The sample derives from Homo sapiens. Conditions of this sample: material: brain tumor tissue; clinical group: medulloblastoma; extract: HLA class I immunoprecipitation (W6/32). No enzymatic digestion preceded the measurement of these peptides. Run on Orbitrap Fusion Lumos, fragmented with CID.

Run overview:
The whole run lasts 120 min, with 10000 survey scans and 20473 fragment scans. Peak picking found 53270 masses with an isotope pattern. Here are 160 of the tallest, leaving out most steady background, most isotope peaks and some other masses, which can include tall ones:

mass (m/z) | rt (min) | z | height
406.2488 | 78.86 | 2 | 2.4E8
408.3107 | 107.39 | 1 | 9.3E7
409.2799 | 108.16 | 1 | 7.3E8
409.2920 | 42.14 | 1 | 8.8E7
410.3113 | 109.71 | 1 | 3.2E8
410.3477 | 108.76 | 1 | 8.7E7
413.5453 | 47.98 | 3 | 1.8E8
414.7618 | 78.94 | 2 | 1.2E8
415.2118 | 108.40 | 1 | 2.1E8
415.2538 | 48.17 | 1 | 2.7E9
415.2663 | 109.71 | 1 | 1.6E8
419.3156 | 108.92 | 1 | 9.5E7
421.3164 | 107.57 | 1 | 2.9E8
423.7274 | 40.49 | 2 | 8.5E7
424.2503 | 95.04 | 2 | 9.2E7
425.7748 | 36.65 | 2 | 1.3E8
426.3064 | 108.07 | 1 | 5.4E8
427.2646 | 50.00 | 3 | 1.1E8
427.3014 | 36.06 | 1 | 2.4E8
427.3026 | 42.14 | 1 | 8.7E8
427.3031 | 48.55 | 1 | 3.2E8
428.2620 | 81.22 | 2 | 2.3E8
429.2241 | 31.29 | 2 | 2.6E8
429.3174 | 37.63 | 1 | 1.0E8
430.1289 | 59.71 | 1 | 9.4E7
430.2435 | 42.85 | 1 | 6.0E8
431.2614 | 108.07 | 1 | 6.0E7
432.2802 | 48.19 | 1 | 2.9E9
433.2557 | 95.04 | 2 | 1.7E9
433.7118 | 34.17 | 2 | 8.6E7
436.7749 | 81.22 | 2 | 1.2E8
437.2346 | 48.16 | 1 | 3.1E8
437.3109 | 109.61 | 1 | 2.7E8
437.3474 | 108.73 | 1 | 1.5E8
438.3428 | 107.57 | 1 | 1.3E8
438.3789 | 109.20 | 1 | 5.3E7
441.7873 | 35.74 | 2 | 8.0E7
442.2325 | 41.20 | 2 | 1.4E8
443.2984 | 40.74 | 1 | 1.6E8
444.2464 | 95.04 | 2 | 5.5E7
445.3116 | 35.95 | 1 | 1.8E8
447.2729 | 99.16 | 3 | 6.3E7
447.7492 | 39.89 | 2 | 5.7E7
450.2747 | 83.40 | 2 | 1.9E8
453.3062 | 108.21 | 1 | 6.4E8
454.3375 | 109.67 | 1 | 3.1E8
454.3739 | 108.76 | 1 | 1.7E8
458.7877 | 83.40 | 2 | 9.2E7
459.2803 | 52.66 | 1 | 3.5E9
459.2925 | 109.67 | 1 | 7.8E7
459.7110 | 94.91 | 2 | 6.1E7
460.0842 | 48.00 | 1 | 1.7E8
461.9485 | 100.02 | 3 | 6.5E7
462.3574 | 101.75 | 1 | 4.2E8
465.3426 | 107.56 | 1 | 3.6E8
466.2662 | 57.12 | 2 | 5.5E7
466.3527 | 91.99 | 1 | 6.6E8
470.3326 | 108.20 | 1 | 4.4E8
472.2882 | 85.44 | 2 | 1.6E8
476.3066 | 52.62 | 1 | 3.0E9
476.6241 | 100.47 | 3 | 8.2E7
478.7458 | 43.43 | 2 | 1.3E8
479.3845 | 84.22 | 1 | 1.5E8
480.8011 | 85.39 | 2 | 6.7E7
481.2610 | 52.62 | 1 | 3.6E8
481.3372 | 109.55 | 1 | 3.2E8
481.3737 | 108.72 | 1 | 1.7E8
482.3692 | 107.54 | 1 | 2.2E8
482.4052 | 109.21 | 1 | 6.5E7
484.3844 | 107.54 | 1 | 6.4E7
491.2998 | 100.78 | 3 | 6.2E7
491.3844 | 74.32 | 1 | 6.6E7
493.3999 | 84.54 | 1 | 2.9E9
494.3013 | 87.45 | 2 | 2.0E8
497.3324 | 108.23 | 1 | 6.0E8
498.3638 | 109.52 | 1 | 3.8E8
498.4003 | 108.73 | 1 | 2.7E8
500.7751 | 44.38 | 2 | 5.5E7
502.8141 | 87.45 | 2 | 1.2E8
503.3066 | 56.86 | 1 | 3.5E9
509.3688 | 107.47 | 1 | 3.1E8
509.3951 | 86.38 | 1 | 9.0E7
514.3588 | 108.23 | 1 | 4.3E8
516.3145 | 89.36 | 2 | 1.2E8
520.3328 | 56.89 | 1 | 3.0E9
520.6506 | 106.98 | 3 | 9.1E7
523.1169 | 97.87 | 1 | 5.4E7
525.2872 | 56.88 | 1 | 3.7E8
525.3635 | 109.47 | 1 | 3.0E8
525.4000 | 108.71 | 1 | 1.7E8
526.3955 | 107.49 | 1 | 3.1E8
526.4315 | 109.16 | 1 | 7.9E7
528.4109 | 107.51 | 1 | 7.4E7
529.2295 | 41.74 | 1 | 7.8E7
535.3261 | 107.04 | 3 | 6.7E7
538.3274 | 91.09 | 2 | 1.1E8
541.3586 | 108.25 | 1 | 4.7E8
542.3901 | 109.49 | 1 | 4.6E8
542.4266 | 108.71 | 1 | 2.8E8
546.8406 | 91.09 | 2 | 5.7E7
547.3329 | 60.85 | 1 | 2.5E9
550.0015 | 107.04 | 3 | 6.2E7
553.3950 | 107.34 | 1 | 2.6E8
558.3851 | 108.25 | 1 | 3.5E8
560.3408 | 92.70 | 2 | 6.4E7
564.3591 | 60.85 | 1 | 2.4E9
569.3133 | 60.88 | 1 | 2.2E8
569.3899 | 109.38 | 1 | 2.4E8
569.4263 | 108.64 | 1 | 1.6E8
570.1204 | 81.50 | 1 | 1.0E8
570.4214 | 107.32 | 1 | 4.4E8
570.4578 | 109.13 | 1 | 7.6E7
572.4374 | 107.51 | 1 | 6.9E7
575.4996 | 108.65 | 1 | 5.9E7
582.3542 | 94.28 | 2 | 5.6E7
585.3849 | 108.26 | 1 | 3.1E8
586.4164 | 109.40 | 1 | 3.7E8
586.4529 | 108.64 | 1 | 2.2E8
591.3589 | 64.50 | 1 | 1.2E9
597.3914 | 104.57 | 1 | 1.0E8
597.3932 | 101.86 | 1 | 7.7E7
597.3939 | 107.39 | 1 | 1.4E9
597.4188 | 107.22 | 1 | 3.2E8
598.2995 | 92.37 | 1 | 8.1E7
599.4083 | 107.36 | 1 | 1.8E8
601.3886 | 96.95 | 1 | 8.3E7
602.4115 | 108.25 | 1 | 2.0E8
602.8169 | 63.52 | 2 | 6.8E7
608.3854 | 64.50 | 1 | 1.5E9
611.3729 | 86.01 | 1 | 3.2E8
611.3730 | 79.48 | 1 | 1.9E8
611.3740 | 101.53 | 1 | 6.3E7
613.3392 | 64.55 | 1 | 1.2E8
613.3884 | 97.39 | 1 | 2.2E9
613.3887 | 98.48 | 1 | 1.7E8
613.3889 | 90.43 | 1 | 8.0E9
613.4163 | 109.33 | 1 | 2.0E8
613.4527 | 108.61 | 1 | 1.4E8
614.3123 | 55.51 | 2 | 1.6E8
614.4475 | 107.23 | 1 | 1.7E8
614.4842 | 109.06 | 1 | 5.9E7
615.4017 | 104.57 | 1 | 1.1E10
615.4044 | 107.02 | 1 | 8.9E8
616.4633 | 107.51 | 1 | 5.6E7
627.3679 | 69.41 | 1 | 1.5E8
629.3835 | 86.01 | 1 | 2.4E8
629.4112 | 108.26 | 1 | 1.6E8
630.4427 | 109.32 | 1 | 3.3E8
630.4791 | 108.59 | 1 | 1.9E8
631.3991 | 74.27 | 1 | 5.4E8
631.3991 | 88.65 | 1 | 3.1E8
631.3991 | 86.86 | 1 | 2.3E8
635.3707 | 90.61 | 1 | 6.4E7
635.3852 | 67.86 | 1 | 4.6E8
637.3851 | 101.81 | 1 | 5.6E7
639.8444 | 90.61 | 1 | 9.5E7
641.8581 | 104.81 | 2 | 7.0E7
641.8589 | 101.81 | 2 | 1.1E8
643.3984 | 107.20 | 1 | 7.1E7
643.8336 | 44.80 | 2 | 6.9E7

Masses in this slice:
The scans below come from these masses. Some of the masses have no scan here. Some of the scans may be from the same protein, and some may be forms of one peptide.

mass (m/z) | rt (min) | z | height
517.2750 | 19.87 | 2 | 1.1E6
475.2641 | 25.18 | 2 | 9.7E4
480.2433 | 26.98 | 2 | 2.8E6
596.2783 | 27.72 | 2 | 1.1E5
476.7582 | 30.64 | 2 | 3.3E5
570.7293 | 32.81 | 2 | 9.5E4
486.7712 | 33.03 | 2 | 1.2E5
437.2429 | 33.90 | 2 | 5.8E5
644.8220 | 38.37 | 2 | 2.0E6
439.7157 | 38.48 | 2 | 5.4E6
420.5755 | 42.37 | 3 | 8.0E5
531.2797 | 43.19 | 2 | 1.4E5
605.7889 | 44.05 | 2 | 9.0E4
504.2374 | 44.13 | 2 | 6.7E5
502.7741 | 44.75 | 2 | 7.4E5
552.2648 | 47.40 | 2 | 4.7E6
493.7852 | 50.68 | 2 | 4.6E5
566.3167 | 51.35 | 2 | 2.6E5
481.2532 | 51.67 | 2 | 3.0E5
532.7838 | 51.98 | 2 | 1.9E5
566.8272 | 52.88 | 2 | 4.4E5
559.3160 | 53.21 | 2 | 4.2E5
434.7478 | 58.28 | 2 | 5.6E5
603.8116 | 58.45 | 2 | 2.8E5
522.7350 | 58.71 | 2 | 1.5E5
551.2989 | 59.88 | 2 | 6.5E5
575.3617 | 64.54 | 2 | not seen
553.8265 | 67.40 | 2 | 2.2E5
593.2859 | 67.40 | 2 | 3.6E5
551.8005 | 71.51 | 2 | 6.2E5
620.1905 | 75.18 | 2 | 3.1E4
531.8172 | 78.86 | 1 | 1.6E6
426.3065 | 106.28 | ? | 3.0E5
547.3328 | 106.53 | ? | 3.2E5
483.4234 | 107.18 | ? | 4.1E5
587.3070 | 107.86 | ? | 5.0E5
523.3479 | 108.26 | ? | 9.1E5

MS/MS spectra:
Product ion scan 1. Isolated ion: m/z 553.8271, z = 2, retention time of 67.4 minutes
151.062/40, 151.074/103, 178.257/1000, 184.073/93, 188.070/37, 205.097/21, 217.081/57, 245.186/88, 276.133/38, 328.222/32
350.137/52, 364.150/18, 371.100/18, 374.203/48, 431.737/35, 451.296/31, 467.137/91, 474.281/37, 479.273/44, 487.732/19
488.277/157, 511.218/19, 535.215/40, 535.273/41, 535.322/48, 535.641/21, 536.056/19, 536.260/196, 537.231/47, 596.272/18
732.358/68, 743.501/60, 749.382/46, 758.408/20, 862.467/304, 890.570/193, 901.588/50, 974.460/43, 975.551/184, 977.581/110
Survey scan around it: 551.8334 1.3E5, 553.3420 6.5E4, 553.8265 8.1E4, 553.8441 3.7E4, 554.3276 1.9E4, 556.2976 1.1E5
Candidate: SEFGSKIILL - confident, 99%
Interpreted peaks:
* 217.081 = b(2)
* 245.186 = y(2)
* 364.150 = b(3)
* 431.737 = b(8)^2+
* 479.273 = b(9)-18^2+
* 488.277 = b(9)^2+
* 732.358 = b(7)-17
* 743.501 = y(7)
* 749.382 = b(7)
* 862.467 = b(8)
* 890.570 = y(8)
* 975.551 = b(9)

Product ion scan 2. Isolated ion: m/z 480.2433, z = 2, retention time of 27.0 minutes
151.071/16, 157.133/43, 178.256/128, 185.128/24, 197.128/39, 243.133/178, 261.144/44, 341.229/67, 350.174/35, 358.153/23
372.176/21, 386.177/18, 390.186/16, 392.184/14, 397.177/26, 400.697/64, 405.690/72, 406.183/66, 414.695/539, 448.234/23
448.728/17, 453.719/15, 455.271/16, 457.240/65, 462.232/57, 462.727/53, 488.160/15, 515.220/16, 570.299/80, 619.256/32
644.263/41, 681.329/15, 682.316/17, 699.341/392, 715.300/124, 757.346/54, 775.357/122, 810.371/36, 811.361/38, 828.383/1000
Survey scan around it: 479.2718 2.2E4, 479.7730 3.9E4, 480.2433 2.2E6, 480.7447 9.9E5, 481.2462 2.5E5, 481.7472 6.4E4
Candidate: AIRNDEEL - confident, 99%
Interpreted peaks:
* 157.133 = a(2)
* 185.128 = b(2)
* 243.133 = y(2)-18
* 261.144 = y(2)
* 341.229 = b(3)
* 350.174 = b(6)^2+
* 372.176 = y(3)-18
* 386.177 = int RND
* 390.186 = y(3)
* 405.690 = b(7)-18^2+
* 406.183 = b(7)-17^2+
* 414.695 = b(7)^2+
* 455.271 = b(4)
* 488.160 = int NDEE
* 515.220 = int RNDE
* 570.299 = b(5)
* 619.256 = y(5)
* 681.329 = b(6)-18
* 682.316 = b(6)-17
* 699.341 = b(6)
* 757.346 = y(6)-18
* 775.357 = y(6)
* 810.371 = b(7)-18
* 811.361 = b(7)-17
* 828.383 = b(7)

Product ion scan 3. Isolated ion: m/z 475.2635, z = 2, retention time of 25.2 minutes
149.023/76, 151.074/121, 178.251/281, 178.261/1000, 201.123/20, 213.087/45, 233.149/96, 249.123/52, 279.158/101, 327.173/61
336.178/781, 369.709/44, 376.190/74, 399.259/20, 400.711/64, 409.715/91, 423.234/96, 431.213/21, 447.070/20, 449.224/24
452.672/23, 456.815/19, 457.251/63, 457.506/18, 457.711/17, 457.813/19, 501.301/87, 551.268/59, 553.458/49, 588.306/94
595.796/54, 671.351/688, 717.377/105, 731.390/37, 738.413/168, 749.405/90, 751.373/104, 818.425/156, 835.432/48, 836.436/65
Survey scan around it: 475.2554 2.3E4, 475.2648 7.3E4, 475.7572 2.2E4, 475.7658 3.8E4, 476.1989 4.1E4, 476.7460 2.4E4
Candidate: ISKATSETL - confident, 99%
Interpreted peaks:
* 201.123 = b(2)
* 233.149 = y(2)
* 400.711 = b(8)-18^2+
* 409.715 = b(8)^2+
* 431.213 = y(4)-18
* 449.224 = y(4)
* 501.301 = b(5)
* 717.377 = b(7)
* 731.390 = y(7)-18
* 749.405 = y(7)
* 818.425 = b(8)
* 836.436 = y(8)

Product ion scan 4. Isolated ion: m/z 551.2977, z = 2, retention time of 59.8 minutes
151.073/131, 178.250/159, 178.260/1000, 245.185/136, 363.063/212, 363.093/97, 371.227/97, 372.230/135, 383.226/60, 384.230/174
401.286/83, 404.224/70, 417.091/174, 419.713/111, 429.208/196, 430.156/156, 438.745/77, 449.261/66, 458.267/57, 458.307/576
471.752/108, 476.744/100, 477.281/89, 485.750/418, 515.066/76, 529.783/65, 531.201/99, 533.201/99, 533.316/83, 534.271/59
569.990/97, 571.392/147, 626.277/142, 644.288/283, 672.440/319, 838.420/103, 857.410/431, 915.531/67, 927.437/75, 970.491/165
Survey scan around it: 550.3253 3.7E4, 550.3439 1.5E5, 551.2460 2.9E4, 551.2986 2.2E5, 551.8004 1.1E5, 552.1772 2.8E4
Candidate: DAGGETLGRLL - confident, 99%
Interpreted peaks:
* 245.185 = y(2)
* 401.286 = y(3)
* 429.208 = b(9)^2+
* 430.156 = b(5)
* 449.261 = y(9)-18^2+
* 458.267 = y(9)^2+
* 458.307 = y(4)
* 476.744 = b(10)-18^2+
* 485.750 = b(10)^2+
* 531.201 = b(6)
* 571.392 = y(5)
* 626.277 = b(7)-18
* 644.288 = b(7)
* 672.440 = y(6)
* 857.410 = b(9)
* 915.531 = y(9)
* 970.491 = b(10)

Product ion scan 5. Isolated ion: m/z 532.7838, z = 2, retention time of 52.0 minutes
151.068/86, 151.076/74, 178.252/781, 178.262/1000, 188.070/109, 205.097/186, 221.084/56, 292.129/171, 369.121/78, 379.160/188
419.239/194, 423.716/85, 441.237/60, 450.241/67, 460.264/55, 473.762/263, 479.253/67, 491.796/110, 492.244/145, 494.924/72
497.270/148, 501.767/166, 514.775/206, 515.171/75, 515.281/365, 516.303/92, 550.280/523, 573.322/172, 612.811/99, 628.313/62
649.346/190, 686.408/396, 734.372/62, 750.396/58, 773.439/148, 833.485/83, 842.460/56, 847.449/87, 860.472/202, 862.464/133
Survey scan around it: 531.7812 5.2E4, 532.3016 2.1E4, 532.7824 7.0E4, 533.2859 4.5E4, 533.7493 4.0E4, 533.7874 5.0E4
Candidate: TTKELLSSW - confident, 99%
Interpreted peaks:
* 205.097 = y(1)
* 292.129 = y(2)
* 379.160 = y(3)
* 492.244 = y(4)
* 573.322 = b(5)
* 686.408 = b(6)
* 734.372 = y(6)
* 773.439 = b(7)
* 842.460 = b(8)-18
* 860.472 = b(8)
* 862.464 = y(7)

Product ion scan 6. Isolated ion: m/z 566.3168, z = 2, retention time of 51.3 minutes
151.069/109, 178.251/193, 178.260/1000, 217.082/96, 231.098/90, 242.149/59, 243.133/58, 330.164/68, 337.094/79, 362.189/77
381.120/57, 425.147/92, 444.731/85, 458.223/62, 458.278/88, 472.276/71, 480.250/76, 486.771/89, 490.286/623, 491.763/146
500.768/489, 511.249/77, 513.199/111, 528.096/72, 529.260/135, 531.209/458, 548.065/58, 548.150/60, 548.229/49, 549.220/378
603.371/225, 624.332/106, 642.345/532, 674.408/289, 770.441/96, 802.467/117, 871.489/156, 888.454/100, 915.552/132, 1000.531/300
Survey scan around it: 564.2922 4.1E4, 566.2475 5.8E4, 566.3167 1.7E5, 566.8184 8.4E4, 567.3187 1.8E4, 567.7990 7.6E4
Candidate: SELQAIKTEL - confident, 99%
Interpreted peaks:
* 217.082 = b(2)
* 231.098 = int TE
* 242.149 = int LQ
* 243.133 = y(2)-18
* 330.164 = b(3)
* 362.189 = y(3)
* 458.223 = b(4)
* 458.278 = y(8)^2+
* 472.276 = y(4)-18
* 490.286 = y(4)
* 491.763 = b(9)-18^2+
* 500.768 = b(9)^2+
* 511.249 = b(5)-18
* 529.260 = b(5)
* 603.371 = y(5)
* 624.332 = b(6)-18
* 642.345 = b(6)
* 674.408 = y(6)
* 770.441 = b(7)
* 802.467 = y(7)
* 871.489 = b(8)
* 915.552 = y(8)
* 1000.531 = b(9)

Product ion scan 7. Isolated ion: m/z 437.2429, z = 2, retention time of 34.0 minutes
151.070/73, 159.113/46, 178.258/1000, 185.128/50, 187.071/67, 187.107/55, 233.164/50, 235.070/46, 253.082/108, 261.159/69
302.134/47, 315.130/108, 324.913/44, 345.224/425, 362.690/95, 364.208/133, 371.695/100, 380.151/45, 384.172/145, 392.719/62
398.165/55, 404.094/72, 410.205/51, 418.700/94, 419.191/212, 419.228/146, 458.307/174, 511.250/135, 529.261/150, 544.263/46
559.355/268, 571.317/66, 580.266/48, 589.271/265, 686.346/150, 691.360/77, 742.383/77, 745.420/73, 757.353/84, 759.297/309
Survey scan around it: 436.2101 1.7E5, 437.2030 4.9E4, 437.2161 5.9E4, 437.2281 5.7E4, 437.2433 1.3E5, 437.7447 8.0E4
Candidate: AGGETLGRL - confident, 99%
Interpreted peaks:
* 315.130 = b(4)
* 345.224 = y(3)
* 362.690 = b(8)-18^2+
* 364.208 = y(7)-18^2+
* 371.695 = b(8)^2+
* 392.719 = y(8)-18^2+
* 398.165 = b(5)-18
* 458.307 = y(4)
* 511.250 = b(6)-18
* 529.261 = b(6)
* 559.355 = y(5)
* 742.383 = b(8)
* 745.420 = y(7)

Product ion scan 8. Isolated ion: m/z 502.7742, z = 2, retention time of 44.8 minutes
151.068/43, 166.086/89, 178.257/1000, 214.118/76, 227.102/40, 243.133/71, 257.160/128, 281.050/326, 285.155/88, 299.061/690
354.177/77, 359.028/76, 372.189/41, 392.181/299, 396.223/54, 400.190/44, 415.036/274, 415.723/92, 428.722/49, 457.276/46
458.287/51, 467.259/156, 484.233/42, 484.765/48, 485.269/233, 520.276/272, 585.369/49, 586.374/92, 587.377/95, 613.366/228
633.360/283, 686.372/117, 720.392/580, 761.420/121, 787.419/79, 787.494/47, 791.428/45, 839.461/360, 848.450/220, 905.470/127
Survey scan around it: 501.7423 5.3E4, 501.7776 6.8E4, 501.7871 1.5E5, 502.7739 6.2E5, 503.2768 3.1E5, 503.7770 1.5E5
Candidate: VGGASLKPEF - confident, 99%
Interpreted peaks:
* 166.086 = y(1)
* 214.118 = b(3)
* 227.102 = int PE
* 257.160 = a(4)
* 285.155 = b(4)
* 354.177 = b(5)-18
* 372.189 = b(5)
* 392.181 = y(3)
* 415.723 = y(8)-18^2+
* 457.276 = a(6)
* 467.259 = b(6)-18
* 485.269 = b(6)
* 520.276 = y(4)
* 585.369 = a(7)
* 613.366 = b(7)
* 633.360 = y(5)
* 720.392 = y(6)
* 791.428 = y(7)
* 839.461 = b(9)
* 848.450 = y(8)
* 905.470 = y(9)

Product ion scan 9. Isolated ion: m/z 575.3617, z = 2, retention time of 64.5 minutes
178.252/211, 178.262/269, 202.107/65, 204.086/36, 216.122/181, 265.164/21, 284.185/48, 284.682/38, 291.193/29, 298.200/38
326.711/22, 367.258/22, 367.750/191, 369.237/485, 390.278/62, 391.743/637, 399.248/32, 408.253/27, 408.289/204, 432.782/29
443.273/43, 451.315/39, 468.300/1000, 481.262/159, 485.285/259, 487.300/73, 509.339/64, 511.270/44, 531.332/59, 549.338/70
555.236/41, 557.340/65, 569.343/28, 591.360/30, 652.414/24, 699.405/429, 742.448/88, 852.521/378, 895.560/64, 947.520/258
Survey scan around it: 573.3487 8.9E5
Candidate: not identified

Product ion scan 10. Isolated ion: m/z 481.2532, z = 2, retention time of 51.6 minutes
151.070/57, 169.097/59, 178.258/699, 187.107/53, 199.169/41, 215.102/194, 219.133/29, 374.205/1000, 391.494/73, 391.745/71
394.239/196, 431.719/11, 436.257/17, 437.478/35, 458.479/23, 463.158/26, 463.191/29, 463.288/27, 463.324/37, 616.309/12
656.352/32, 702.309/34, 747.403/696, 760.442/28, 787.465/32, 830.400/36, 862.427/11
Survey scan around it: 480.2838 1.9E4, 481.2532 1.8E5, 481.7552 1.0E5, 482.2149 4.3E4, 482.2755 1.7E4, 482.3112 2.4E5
Candidate: VDPENFKL - fairly confident, 95%
Interpreted peaks:
* 187.107 = a(2)
* 215.102 = b(2)
* 374.205 = y(6)^2+
* 431.719 = y(7)^2+
* 616.309 = int PENFK
* 702.309 = b(6)
* 747.403 = y(6)
* 830.400 = b(7)
* 862.427 = y(7)

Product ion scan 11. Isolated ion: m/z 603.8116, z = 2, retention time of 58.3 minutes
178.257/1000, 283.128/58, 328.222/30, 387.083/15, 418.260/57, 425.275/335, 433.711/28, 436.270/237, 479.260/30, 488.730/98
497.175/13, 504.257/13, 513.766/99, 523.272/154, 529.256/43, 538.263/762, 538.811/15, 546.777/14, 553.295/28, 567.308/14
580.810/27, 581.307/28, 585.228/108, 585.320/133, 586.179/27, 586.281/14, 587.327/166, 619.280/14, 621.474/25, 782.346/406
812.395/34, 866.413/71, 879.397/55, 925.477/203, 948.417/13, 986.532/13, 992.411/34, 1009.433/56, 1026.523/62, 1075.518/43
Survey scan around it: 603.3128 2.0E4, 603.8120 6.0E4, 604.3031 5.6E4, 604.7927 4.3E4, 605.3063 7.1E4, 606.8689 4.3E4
Candidate: AEFRDYPPVL - confident, 99%
Interpreted peaks:
* 328.222 = y(3)
* 425.275 = y(4)
* 488.730 = b(8)^2+
* 504.257 = b(4)
* 529.256 = b(9)-18^2+
* 538.263 = b(9)^2+
* 619.280 = b(5)
* 782.346 = b(6)
* 879.397 = b(7)
* 1075.518 = b(9)

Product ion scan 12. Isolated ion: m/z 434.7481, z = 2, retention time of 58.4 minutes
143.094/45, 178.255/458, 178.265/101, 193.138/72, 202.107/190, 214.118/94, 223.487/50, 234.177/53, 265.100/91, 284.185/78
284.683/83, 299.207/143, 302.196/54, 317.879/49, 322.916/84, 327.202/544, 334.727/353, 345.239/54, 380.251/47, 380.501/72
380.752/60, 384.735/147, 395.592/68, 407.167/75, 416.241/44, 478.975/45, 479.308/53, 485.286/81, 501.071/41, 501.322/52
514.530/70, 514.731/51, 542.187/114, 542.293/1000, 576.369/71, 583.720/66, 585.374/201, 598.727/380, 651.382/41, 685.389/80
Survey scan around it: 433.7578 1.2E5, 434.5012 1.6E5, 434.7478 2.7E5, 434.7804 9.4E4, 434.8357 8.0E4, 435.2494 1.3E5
Candidate: GGVLPNIQA - fairly confident, 85%
Interpreted peaks:
* 214.118 = b(3)
* 299.207 = a(4)
* 327.202 = b(4)
* 542.293 = y(5)
* 651.382 = b(7)

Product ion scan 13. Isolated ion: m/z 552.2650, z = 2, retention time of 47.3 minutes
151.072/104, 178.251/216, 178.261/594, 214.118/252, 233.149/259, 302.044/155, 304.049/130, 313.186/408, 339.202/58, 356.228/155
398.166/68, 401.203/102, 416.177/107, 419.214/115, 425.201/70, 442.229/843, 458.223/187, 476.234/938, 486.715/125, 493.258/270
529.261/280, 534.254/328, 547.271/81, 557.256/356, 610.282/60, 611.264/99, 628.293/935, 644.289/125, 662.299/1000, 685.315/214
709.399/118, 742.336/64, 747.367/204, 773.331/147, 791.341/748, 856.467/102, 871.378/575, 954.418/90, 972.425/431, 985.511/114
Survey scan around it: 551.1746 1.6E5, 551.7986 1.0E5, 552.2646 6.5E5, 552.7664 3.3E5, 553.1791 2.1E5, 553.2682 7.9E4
Candidate: VNVEDAGGETL - confident, 99%
Interpreted peaks:
* 214.118 = b(2)
* 233.149 = y(2)
* 313.186 = b(3)
* 401.203 = y(4)-18
* 419.214 = y(4)
* 425.201 = b(4)-17
* 442.229 = b(4)
* 458.223 = y(5)-18
* 476.234 = y(5)
* 529.261 = y(6)-18
* 547.271 = y(6)
* 557.256 = b(5)
* 610.282 = b(6)-18
* 611.264 = b(6)-17
* 628.293 = b(6)
* 644.289 = y(7)-18
* 662.299 = y(7)
* 685.315 = b(7)
* 742.336 = b(8)
* 773.331 = y(8)-18
* 791.341 = y(8)
* 871.378 = b(9)
* 954.418 = b(10)-18
* 972.425 = b(10)

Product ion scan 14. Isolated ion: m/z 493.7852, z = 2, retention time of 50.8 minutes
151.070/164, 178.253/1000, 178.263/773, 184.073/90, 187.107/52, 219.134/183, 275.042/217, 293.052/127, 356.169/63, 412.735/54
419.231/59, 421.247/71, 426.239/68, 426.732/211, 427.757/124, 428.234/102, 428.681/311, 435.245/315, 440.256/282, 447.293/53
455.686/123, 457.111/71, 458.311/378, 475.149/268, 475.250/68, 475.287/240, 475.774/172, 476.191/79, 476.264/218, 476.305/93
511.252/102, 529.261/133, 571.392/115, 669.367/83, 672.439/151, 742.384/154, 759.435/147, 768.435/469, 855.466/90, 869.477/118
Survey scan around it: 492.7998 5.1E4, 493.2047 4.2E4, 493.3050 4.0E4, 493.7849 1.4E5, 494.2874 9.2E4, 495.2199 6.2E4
Relative to scan 7, the neutral mass is about 113.08 Da heavier. Recurring here: scan 7's b(6) and b(8). Shifted by that mass, divided by the ion's charge: that scan's b(8)^2+ to 428.234 (b(9)^2+ here), y(3) to 458.311 (y(4) here), y(4) to 571.392 (y(5) here), y(5) to 672.439 (y(6) here).
Candidate: AGGETLGRLL - fairly confident, 95%
Interpreted peaks:
* 419.231 = b(9)-18^2+
* 428.234 = b(9)^2+
* 458.311 = y(4)
* 511.252 = b(6)-18
* 529.261 = b(6)
* 571.392 = y(5)
* 672.439 = y(6)
* 742.384 = b(8)
* 855.466 = b(9)

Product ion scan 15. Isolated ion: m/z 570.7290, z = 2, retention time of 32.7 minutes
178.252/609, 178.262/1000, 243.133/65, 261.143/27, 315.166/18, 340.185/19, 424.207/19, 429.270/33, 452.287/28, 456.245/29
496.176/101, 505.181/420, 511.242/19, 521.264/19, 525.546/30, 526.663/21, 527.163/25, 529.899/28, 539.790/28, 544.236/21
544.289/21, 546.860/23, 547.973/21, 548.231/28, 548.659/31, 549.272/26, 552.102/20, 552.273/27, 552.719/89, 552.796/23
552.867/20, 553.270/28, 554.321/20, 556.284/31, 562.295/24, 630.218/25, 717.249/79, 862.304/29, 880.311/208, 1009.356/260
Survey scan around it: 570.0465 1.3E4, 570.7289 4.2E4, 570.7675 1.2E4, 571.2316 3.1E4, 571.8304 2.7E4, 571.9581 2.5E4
Candidate: HESM(ox)ESYEL - confident, 99%
Interpreted peaks:
* 243.133 = y(2)-18
* 261.143 = y(2)
* 424.207 = y(3)
* 496.176 = b(8)-18^2+
* 505.181 = b(8)^2+
* 511.242 = y(4)
* 630.218 = b(5)
* 717.249 = b(6)
* 862.304 = b(7)-18
* 880.311 = b(7)
* 1009.356 = b(8)

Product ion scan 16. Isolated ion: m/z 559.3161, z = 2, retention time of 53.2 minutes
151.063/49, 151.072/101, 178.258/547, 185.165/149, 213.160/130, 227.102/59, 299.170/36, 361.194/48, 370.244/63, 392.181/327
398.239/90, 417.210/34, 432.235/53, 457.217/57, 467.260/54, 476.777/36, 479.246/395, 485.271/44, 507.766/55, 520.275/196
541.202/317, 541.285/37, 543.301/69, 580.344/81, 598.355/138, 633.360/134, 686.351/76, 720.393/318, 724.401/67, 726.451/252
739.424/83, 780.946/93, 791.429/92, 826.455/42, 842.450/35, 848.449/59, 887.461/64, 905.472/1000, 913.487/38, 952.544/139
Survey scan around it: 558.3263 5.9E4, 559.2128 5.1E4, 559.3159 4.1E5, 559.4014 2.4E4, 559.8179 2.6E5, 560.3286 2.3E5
Against scan 8, the neutral mass is about 113.08 Da heavier. Recurring here: scan 8's y(3), y(4), y(5), y(6), y(7), y(8) and y(9). Moved by the same mass: that scan's b(4) to 398.239 (b(5) here), b(5) to 485.271 (b(6) here), b(6) to 598.355 (b(7) here), b(7) to 726.451 (b(8) here), b(9) to 952.544 (b(10) here).
Candidate: LVGGASLKPEF - confident, 99%
Interpreted peaks:
* 185.165 = a(2)
* 213.160 = b(2)
* 227.102 = int PE
* 370.244 = a(5)
* 392.181 = y(3)
* 398.239 = b(5)
* 467.260 = b(6)-18
* 476.777 = b(10)^2+
* 485.271 = b(6)
* 520.275 = y(4)
* 580.344 = b(7)-18
* 598.355 = b(7)
* 633.360 = y(5)
* 720.393 = y(6)
* 726.451 = b(8)
* 791.429 = y(7)
* 848.449 = y(8)
* 887.461 = y(9)-18
* 905.472 = y(9)
* 952.544 = b(10)
Probable co-eluting peptide: FQRPPISSW (2+, m/z 559.29): b(3) 432.235, y(6) 686.351, b(6) 739.424, b(7) 826.455, y(7) 842.450, b(8) 913.487

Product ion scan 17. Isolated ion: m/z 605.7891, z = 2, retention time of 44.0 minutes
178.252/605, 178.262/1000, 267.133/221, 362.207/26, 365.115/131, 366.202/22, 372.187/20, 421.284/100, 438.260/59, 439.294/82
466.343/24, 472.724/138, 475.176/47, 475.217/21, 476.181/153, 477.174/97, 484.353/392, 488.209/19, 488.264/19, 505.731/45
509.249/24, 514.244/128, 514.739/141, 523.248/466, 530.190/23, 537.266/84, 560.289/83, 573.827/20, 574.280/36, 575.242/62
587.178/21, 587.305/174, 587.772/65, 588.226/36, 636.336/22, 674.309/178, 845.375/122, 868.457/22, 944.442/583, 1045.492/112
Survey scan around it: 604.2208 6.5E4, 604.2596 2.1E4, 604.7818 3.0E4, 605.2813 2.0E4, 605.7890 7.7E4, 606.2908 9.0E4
Candidate: RSDESVGNVTF - confident, 99%
Interpreted peaks:
* 267.133 = y(2)
* 366.202 = y(3)
* 372.187 = int GNVT
* 472.724 = b(9)^2+
* 488.209 = b(4)
* 514.244 = b(10)-18^2+
* 514.739 = b(10)-17^2+
* 523.248 = b(10)^2+
* 537.266 = y(5)
* 575.242 = b(5)
* 636.336 = y(6)
* 674.309 = b(6)
* 845.375 = b(8)
* 944.442 = b(9)
* 1045.492 = b(10)

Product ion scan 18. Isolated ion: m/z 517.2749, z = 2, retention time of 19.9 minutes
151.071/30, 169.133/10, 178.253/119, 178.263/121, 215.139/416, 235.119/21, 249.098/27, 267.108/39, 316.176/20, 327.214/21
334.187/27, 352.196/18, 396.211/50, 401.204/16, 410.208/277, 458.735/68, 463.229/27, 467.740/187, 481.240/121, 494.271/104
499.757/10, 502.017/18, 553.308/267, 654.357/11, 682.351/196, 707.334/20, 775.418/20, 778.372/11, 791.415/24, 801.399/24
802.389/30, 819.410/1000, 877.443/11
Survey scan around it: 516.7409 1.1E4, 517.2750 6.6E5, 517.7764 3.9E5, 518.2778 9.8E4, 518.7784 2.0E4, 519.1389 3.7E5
Candidate: RVAPEEHPV - confident, 99%
Interpreted peaks:
* 215.139 = y(2)
* 235.119 = int HP
* 249.098 = int EH-18
* 267.108 = int EH
* 327.214 = b(3)
* 334.187 = y(3)-18
* 352.196 = y(3)
* 401.204 = b(7)-18^2+
* 410.208 = b(7)^2+
* 458.735 = b(8)^2+
* 463.229 = y(4)-18
* 481.240 = y(4)
* 553.308 = b(5)
* 654.357 = a(6)
* 682.351 = b(6)
* 707.334 = y(6)
* 778.372 = y(7)
* 791.415 = a(7)
* 801.399 = b(7)-18
* 802.389 = b(7)-17
* 819.410 = b(7)
* 877.443 = y(8)

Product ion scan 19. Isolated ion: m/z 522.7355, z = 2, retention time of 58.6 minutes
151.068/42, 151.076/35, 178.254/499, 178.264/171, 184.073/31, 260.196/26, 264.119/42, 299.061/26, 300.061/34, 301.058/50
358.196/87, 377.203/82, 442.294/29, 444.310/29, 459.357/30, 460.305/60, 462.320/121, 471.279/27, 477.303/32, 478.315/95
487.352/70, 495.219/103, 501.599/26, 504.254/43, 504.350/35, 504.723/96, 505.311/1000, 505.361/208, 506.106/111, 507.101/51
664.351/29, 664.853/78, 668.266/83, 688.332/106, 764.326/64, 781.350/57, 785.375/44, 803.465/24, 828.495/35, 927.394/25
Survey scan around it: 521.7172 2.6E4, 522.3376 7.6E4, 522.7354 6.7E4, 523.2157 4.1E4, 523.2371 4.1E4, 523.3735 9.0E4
Candidate: FDSFGNLSSA - tentative, 60%
Interpreted peaks:
* 264.119 = y(3)
* 377.203 = y(4)
* 668.266 = b(6)
* 764.326 = b(7)-17
* 781.350 = b(7)

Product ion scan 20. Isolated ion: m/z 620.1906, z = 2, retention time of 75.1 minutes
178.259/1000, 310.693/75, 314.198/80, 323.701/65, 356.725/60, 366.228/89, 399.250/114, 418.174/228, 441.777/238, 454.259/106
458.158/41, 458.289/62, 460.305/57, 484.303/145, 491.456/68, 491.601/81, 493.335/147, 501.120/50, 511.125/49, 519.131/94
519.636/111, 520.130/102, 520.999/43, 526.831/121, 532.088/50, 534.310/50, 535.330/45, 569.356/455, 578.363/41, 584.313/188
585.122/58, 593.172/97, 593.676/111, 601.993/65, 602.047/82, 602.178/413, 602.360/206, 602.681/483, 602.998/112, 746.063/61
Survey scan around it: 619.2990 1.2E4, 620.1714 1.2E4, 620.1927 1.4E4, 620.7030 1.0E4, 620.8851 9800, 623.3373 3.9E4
Candidate: no peptide assigned

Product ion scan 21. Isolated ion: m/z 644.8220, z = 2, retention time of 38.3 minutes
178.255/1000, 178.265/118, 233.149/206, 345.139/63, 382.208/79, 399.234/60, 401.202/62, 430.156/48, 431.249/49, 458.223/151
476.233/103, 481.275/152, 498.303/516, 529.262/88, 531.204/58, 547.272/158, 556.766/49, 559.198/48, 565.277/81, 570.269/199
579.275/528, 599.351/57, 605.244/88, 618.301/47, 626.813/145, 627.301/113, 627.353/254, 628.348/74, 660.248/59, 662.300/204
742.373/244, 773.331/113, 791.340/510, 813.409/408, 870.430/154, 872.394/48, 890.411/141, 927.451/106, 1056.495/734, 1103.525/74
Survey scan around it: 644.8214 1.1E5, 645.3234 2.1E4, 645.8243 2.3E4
Against scan 13, the neutral mass is about 185.11 Da heavier. Shared peaks include scan 13's y(2), y(5), y(6), y(7) and y(8). Moved by the same mass: that scan's b(2) to 399.234 (b(4) here), b(3) to 498.303 (b(5) here), b(5) to 742.373 (b(7) here), b(6) to 813.409 (b(8) here), b(7) to 870.430 (b(9) here).
Candidate: GKVNVEDAGGETL - confident, 99%
Interpreted peaks:
* 233.149 = y(2)
* 345.139 = int GGET
* 382.208 = b(4)-17
* 399.234 = b(4)
* 401.202 = y(4)-18
* 458.223 = y(5)-18
* 476.233 = y(5)
* 481.275 = b(5)-17
* 498.303 = b(5)
* 529.262 = y(6)-18
* 547.272 = y(6)
* 570.269 = b(12)-18^2+
* 579.275 = b(12)^2+
* 662.300 = y(7)
* 742.373 = b(7)
* 773.331 = y(8)-18
* 791.340 = y(8)
* 813.409 = b(8)
* 870.430 = b(9)
* 872.394 = y(9)-18
* 890.411 = y(9)
* 927.451 = b(10)
* 1056.495 = b(11)
* 1103.525 = y(11)

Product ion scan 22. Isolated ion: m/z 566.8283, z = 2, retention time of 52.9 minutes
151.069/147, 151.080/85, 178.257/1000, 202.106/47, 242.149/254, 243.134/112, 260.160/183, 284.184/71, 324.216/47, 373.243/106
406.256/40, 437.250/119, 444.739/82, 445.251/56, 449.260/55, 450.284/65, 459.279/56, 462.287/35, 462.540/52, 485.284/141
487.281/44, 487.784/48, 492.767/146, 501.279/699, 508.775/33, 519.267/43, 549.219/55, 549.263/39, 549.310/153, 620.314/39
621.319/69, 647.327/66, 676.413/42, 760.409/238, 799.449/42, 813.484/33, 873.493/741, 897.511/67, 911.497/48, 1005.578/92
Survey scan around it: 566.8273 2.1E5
Candidate: YRAQQIIQL - confident, 99%
Interpreted peaks:
* 242.149 = y(2)-18
* 243.134 = y(2)-17
* 260.160 = y(2)
* 373.243 = y(3)
* 437.250 = b(7)^2+
* 492.767 = b(8)-17^2+
* 501.279 = b(8)^2+
* 519.267 = b(4)
* 647.327 = b(5)
* 760.409 = b(6)
* 813.484 = y(7)
* 873.493 = b(7)

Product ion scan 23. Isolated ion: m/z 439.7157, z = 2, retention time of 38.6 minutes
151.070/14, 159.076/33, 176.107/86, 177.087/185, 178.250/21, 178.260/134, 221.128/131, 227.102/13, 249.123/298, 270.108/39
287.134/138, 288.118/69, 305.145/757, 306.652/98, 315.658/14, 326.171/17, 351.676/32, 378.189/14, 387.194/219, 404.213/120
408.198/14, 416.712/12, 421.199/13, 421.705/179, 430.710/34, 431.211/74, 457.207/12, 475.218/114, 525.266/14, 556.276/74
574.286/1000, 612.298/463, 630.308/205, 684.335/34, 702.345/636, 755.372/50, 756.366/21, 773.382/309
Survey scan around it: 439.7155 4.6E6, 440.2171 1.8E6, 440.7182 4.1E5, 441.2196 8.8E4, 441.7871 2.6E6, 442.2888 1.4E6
Candidate: FTPEVQAS - confident, 99%
Interpreted peaks:
* 159.076 = y(2)-18
* 177.087 = y(2)
* 221.128 = a(2)
* 227.102 = int PE
* 249.123 = b(2)
* 287.134 = y(3)-18
* 288.118 = y(3)-17
* 305.145 = y(3)
* 326.171 = int PEV
* 404.213 = y(4)
* 430.710 = parent-18^2+
* 457.207 = b(4)-18
* 475.218 = b(4)
* 525.266 = int PEVQA
* 556.276 = b(5)-18
* 574.286 = b(5)
* 612.298 = y(6)-18
* 630.308 = y(6)
* 684.335 = b(6)-18
* 702.345 = b(6)
* 755.372 = b(7)-18
* 773.382 = b(7)

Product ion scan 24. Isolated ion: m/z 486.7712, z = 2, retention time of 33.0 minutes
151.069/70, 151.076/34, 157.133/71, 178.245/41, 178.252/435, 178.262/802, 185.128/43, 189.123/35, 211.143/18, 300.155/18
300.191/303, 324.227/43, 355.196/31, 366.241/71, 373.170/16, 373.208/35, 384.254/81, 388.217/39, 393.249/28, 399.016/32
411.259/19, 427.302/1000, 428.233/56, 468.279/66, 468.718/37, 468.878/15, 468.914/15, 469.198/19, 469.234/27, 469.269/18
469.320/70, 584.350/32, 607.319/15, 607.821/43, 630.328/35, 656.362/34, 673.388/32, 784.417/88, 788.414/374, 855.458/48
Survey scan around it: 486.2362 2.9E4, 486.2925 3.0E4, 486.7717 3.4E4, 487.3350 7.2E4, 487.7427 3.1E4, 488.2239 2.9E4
Candidate: AIDEKVQAV - confident, 99%
Interpreted peaks:
* 157.133 = a(2)
* 185.128 = b(2)
* 189.123 = y(2)
* 300.155 = b(3)
* 428.233 = b(8)^2+
* 656.362 = b(6)
* 673.388 = y(6)
* 784.417 = b(7)
* 788.414 = y(7)
* 855.458 = b(8)

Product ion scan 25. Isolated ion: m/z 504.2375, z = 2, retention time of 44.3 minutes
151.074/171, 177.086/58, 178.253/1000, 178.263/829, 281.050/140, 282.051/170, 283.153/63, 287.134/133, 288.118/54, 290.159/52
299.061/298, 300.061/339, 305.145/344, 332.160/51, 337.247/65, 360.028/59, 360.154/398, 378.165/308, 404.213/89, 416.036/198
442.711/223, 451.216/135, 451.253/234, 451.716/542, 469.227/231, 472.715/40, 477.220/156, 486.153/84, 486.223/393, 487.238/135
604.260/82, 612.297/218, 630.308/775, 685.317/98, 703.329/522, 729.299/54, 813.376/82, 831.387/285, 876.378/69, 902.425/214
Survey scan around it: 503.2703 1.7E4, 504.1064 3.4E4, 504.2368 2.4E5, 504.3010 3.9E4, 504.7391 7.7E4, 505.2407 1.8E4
Relative to scan 23, the neutral mass is about 129.04 Da heavier. Shared peaks include that scan's y(2), y(3), y(4) and y(6). Moved by the same mass: that scan's b(2) to 378.165 (b(3) here), b(4) to 604.260 (b(5) here), b(5) to 703.329 (b(6) here), b(6) to 831.387 (b(7) here), b(7) to 902.425 (b(8) here).
Candidate: EFTPEVQAS - confident, 99%
Interpreted peaks:
* 177.086 = y(2)
* 287.134 = y(3)-18
* 288.118 = y(3)-17
* 305.145 = y(3)
* 360.154 = b(3)-18
* 378.165 = b(3)
* 404.213 = y(4)
* 604.260 = b(5)
* 612.297 = y(6)-18
* 630.308 = y(6)
* 685.317 = b(6)-18
* 703.329 = b(6)
* 813.376 = b(7)-18
* 831.387 = b(7)
* 902.425 = b(8)

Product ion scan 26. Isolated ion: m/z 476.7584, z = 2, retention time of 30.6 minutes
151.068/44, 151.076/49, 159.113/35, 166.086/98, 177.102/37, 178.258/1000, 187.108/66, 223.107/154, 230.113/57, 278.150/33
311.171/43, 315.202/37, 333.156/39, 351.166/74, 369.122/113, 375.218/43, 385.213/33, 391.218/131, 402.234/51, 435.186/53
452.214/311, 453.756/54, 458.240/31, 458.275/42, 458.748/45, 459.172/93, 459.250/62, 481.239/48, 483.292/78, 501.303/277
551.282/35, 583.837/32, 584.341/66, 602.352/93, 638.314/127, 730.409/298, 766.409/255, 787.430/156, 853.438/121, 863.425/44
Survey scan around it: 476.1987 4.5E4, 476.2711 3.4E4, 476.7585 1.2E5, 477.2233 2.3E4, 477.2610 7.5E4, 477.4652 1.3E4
Candidate: VSKSVTQGF - confident, 99%
Interpreted peaks:
* 159.113 = a(2)
* 166.086 = y(1)
* 187.108 = b(2)
* 223.107 = y(2)
* 230.113 = int TQ
* 315.202 = b(3)
* 333.156 = y(3)-18
* 351.166 = y(3)
* 402.234 = b(4)
* 435.186 = y(4)-17
* 452.214 = y(4)
* 483.292 = b(5)-18
* 501.303 = b(5)
* 551.282 = y(5)
* 584.341 = b(6)-18
* 602.352 = b(6)
* 638.314 = y(6)
* 730.409 = b(7)
* 766.409 = y(7)
* 787.430 = b(8)
* 853.438 = y(8)

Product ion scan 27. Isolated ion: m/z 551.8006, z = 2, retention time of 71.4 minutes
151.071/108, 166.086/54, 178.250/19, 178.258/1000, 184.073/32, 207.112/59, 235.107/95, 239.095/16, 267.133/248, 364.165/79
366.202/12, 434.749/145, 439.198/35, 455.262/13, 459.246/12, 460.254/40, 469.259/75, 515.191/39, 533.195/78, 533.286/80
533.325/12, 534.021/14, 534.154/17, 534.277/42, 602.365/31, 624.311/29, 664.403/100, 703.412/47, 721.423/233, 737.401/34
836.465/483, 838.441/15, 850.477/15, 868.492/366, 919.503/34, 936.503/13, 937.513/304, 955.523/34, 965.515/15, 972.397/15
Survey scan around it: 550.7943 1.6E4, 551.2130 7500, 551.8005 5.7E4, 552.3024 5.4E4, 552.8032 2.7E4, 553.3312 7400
Candidate: FSFGGKLVTF - confident, 99%
Interpreted peaks:
* 166.086 = y(1)
* 207.112 = a(2)
* 235.107 = b(2)
* 267.133 = y(2)
* 364.165 = b(3)-18
* 366.202 = y(3)
* 434.749 = y(8)^2+
* 439.198 = b(4)
* 460.254 = b(9)-18^2+
* 469.259 = b(9)^2+
* 624.311 = b(6)
* 664.403 = y(6)
* 703.412 = y(7)-18
* 721.423 = y(7)
* 737.401 = b(7)
* 836.465 = b(8)
* 850.477 = y(8)-18
* 868.492 = y(8)
* 919.503 = b(9)-18
* 937.513 = b(9)
* 955.523 = y(9)

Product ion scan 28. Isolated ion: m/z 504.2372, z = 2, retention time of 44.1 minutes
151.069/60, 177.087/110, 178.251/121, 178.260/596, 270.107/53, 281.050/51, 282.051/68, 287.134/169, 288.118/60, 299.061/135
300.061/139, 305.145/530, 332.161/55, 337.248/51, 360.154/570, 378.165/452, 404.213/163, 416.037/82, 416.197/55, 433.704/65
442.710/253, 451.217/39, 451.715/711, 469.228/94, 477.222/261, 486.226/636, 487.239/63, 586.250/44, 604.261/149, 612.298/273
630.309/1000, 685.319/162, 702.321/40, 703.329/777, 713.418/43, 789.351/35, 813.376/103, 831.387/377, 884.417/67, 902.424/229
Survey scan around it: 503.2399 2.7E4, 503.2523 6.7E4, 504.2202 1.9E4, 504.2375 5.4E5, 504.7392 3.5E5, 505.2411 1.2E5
The same precursor as scan 25 and at about the same time. The peaks in common include scan 25's b(5), b(6), b(7), b(8), y(2), y(3), y(4) and y(6).
Candidate: EFTPEVQAS - confident, 99%
Interpreted peaks:
* 177.087 = y(2)
* 287.134 = y(3)-18
* 288.118 = y(3)-17
* 305.145 = y(3)
* 360.154 = b(3)-18
* 378.165 = b(3)
* 404.213 = y(4)
* 586.250 = b(5)-18
* 604.261 = b(5)
* 612.298 = y(6)-18
* 630.309 = y(6)
* 685.319 = b(6)-18
* 703.329 = b(6)
* 813.376 = b(7)-18
* 831.387 = b(7)
* 884.417 = b(8)-18
* 902.424 = b(8)

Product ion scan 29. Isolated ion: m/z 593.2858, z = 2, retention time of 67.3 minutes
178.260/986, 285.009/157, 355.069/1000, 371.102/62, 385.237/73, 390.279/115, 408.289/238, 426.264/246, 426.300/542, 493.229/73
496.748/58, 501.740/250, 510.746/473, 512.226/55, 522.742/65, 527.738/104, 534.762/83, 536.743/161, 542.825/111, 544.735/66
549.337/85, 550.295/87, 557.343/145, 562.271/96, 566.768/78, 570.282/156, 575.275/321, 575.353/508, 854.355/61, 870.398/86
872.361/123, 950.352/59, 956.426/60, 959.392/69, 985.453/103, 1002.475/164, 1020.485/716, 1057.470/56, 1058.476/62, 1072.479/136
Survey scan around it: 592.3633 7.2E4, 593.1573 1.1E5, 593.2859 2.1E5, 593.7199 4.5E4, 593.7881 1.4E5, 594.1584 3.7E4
Candidate: ISLSACM(ox)GQLF - confident, 98%
Interpreted peaks:
* 575.275 = b(6)
* 854.355 = y(8)-18
* 872.361 = y(8)
* 985.453 = y(9)
* 1002.475 = b(10)-18
* 1020.485 = b(10)
* 1072.479 = y(10)

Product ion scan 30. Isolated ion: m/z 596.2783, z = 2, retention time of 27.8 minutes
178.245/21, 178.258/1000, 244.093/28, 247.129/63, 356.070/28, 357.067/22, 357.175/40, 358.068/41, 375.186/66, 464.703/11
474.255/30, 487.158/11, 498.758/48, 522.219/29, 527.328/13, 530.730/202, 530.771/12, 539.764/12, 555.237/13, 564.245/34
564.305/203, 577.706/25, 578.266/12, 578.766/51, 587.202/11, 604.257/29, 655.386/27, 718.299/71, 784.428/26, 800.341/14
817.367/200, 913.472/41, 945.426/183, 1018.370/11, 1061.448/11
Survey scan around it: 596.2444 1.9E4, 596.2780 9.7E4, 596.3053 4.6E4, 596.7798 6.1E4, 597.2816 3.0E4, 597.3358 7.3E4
Candidate: SGDKSENVQDL - confident, 98%
Interpreted peaks:
* 247.129 = y(2)
* 357.175 = y(3)-18
* 375.186 = y(3)
* 464.703 = b(9)-17^2+
* 474.255 = y(4)
* 522.219 = b(10)-17^2+
* 530.730 = b(10)^2+
* 604.257 = b(6)
* 718.299 = b(7)
* 800.341 = b(8)-17
* 817.367 = b(8)
* 945.426 = b(9)
Probable co-eluting peptide: REKLQEEM(ox)L (2+, m/z 596.31): b(4) 527.328, b(5) 655.386, b(6) 784.428, b(7) 913.472

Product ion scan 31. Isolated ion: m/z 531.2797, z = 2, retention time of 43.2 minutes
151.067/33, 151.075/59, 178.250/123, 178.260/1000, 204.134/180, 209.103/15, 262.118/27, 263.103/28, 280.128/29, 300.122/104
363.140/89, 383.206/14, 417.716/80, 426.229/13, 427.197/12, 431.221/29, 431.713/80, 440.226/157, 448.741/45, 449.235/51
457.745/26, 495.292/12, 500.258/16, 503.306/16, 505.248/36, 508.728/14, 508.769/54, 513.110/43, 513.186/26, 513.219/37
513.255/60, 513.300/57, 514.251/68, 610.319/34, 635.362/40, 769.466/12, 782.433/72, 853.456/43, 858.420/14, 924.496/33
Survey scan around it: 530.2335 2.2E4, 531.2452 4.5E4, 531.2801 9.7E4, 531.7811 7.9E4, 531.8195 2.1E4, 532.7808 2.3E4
Candidate: HAKAINFNF - confident, 99%
Interpreted peaks:
* 209.103 = b(2)
* 262.118 = y(2)-18
* 263.103 = y(2)-17
* 280.128 = y(2)
* 383.206 = b(7)-17^2+
* 427.197 = y(3)
* 440.226 = b(8)-17^2+
* 448.741 = b(8)^2+
* 503.306 = b(5)-18
* 635.362 = b(6)
* 782.433 = b(7)
* 853.456 = y(7)
* 924.496 = y(8)

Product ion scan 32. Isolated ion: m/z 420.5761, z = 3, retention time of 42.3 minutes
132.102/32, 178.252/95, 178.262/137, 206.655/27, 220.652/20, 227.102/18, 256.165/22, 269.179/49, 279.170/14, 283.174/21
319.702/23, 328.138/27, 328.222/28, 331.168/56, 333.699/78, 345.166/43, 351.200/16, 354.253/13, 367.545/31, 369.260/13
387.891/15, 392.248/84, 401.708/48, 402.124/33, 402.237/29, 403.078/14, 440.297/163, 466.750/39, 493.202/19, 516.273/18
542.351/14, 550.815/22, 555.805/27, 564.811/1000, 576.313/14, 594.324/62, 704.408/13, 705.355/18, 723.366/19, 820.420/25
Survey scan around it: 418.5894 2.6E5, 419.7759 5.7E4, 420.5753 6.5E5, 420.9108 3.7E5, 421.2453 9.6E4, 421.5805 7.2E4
Candidate: LRVAPEEHPVL - confident, 99%
Interpreted peaks:
* 132.102 = y(1)
* 220.652 = b(4)^2+
* 227.102 = int PE
* 269.179 = b(5)^2+
* 328.222 = y(3)
* 333.699 = b(6)^2+
* 369.260 = b(3)
* 401.708 = y(7)-18^2+
* 440.297 = b(4)
* 466.750 = b(8)^2+
* 493.202 = int PEEH
* 555.805 = b(10)-18^2+
* 564.811 = b(10)^2+
* 576.313 = y(5)-18
* 594.324 = y(5)
* 705.355 = y(6)-18
* 723.366 = y(6)
* 820.420 = y(7)

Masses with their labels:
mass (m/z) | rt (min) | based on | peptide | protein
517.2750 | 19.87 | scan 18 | RVAPEEHPV | ACTB (or a close relative)
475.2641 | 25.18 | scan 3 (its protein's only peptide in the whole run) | ISKATSETL | TNS1 (rests on one peptide)
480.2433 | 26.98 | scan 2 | AIRNDEEL | H2AC4 (or a close relative)
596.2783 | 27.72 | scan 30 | SGDKSENVQDL | HSPA8
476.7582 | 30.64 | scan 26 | VSKSVTQGF | SEPTIN8
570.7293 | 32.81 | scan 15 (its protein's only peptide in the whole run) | HESM(ox)ESYEL | MGP (rests on one peptide)
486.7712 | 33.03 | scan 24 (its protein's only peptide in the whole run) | AIDEKVQAV | TTC28 (rests on one peptide)
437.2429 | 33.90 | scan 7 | AGGETLGRL | HBG2 (or a close relative)
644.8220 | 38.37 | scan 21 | GKVNVEDAGGETL | HBG2 (or a close relative)
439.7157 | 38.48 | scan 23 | FTPEVQAS | HBG2 (or a close relative)
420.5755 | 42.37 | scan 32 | LRVAPEEHPVL | ACTB (or a close relative)
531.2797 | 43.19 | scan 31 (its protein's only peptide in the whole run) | HAKAINFNF | QARS1 (rests on one peptide)
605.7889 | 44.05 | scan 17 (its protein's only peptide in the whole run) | RSDESVGNVTF | IFNAR1 (rests on one peptide)
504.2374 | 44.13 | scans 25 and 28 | EFTPEVQAS | HBG2 (or a close relative)
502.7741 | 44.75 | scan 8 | VGGASLKPEF | TPI1
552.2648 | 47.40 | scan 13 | VNVEDAGGETL | HBG2 (or a close relative)
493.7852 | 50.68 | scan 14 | AGGETLGRLL | HBG2 (or a close relative)
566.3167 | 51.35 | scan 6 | SELQAIKTEL | RALY
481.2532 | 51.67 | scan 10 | VDPENFKL | HBG2 (or a close relative)
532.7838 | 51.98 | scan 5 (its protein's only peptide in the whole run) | TTKELLSSW | ITIH5 (rests on one peptide)
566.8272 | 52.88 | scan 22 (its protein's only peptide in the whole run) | YRAQQIIQL | TAPBPL (rests on one peptide)
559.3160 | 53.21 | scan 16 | LVGGASLKPEF | TPI1
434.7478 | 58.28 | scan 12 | GGVLPNIQA | H2AC4 (or a close relative)
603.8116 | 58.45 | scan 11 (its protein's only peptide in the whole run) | AEFRDYPPVL | SUPT6H (rests on one peptide)
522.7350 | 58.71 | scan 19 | FDSFGNLSSA (uncertain) | HBG2 (or a close relative), if the peptide is right
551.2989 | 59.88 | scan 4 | DAGGETLGRLL | HBG2 (or a close relative)
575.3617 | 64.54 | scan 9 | unlabelled | -
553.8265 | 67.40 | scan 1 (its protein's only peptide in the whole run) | SEFGSKIILL | CKAP5 (rests on one peptide)
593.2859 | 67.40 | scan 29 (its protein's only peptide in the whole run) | ISLSACM(ox)GQLF | OR4A16 (rests on one peptide)
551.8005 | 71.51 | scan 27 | FSFGGKLVTF | SEC31A
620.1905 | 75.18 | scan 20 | unlabelled | -
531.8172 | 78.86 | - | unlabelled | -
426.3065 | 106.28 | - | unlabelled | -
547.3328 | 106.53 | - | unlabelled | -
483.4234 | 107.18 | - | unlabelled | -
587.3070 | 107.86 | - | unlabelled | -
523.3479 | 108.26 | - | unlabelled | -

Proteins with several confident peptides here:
- Scans 2 and 12: 2 peptides of Histone H2A type 1-B/E (H2AC4, P04908). These scans cover residues 87-94 and 106-114 of its 130 residues. Each could also come from a close relative.
- Scans 4, 7, 10, 13, 14, 21, 23, 25 and 28: 8 peptides of Hemoglobin subunit gamma-2 (HBG2, P69892). These scans cover residues 17-33, 99-106 and 122-130 of its 147 residues. Each could also come from a close relative. Scan 19 may belong here too.
- Scans 8 and 16: 2 peptides of Triosephosphate isomerase (TPI1, P60174). These scans cover residues 231-241 of its 249 residues.
- Scans 18 and 32: 2 peptides of Actin, cytoplasmic 1 (ACTB, P60709). These scans cover residues 94-104 of its 375 residues. Each could also come from a close relative.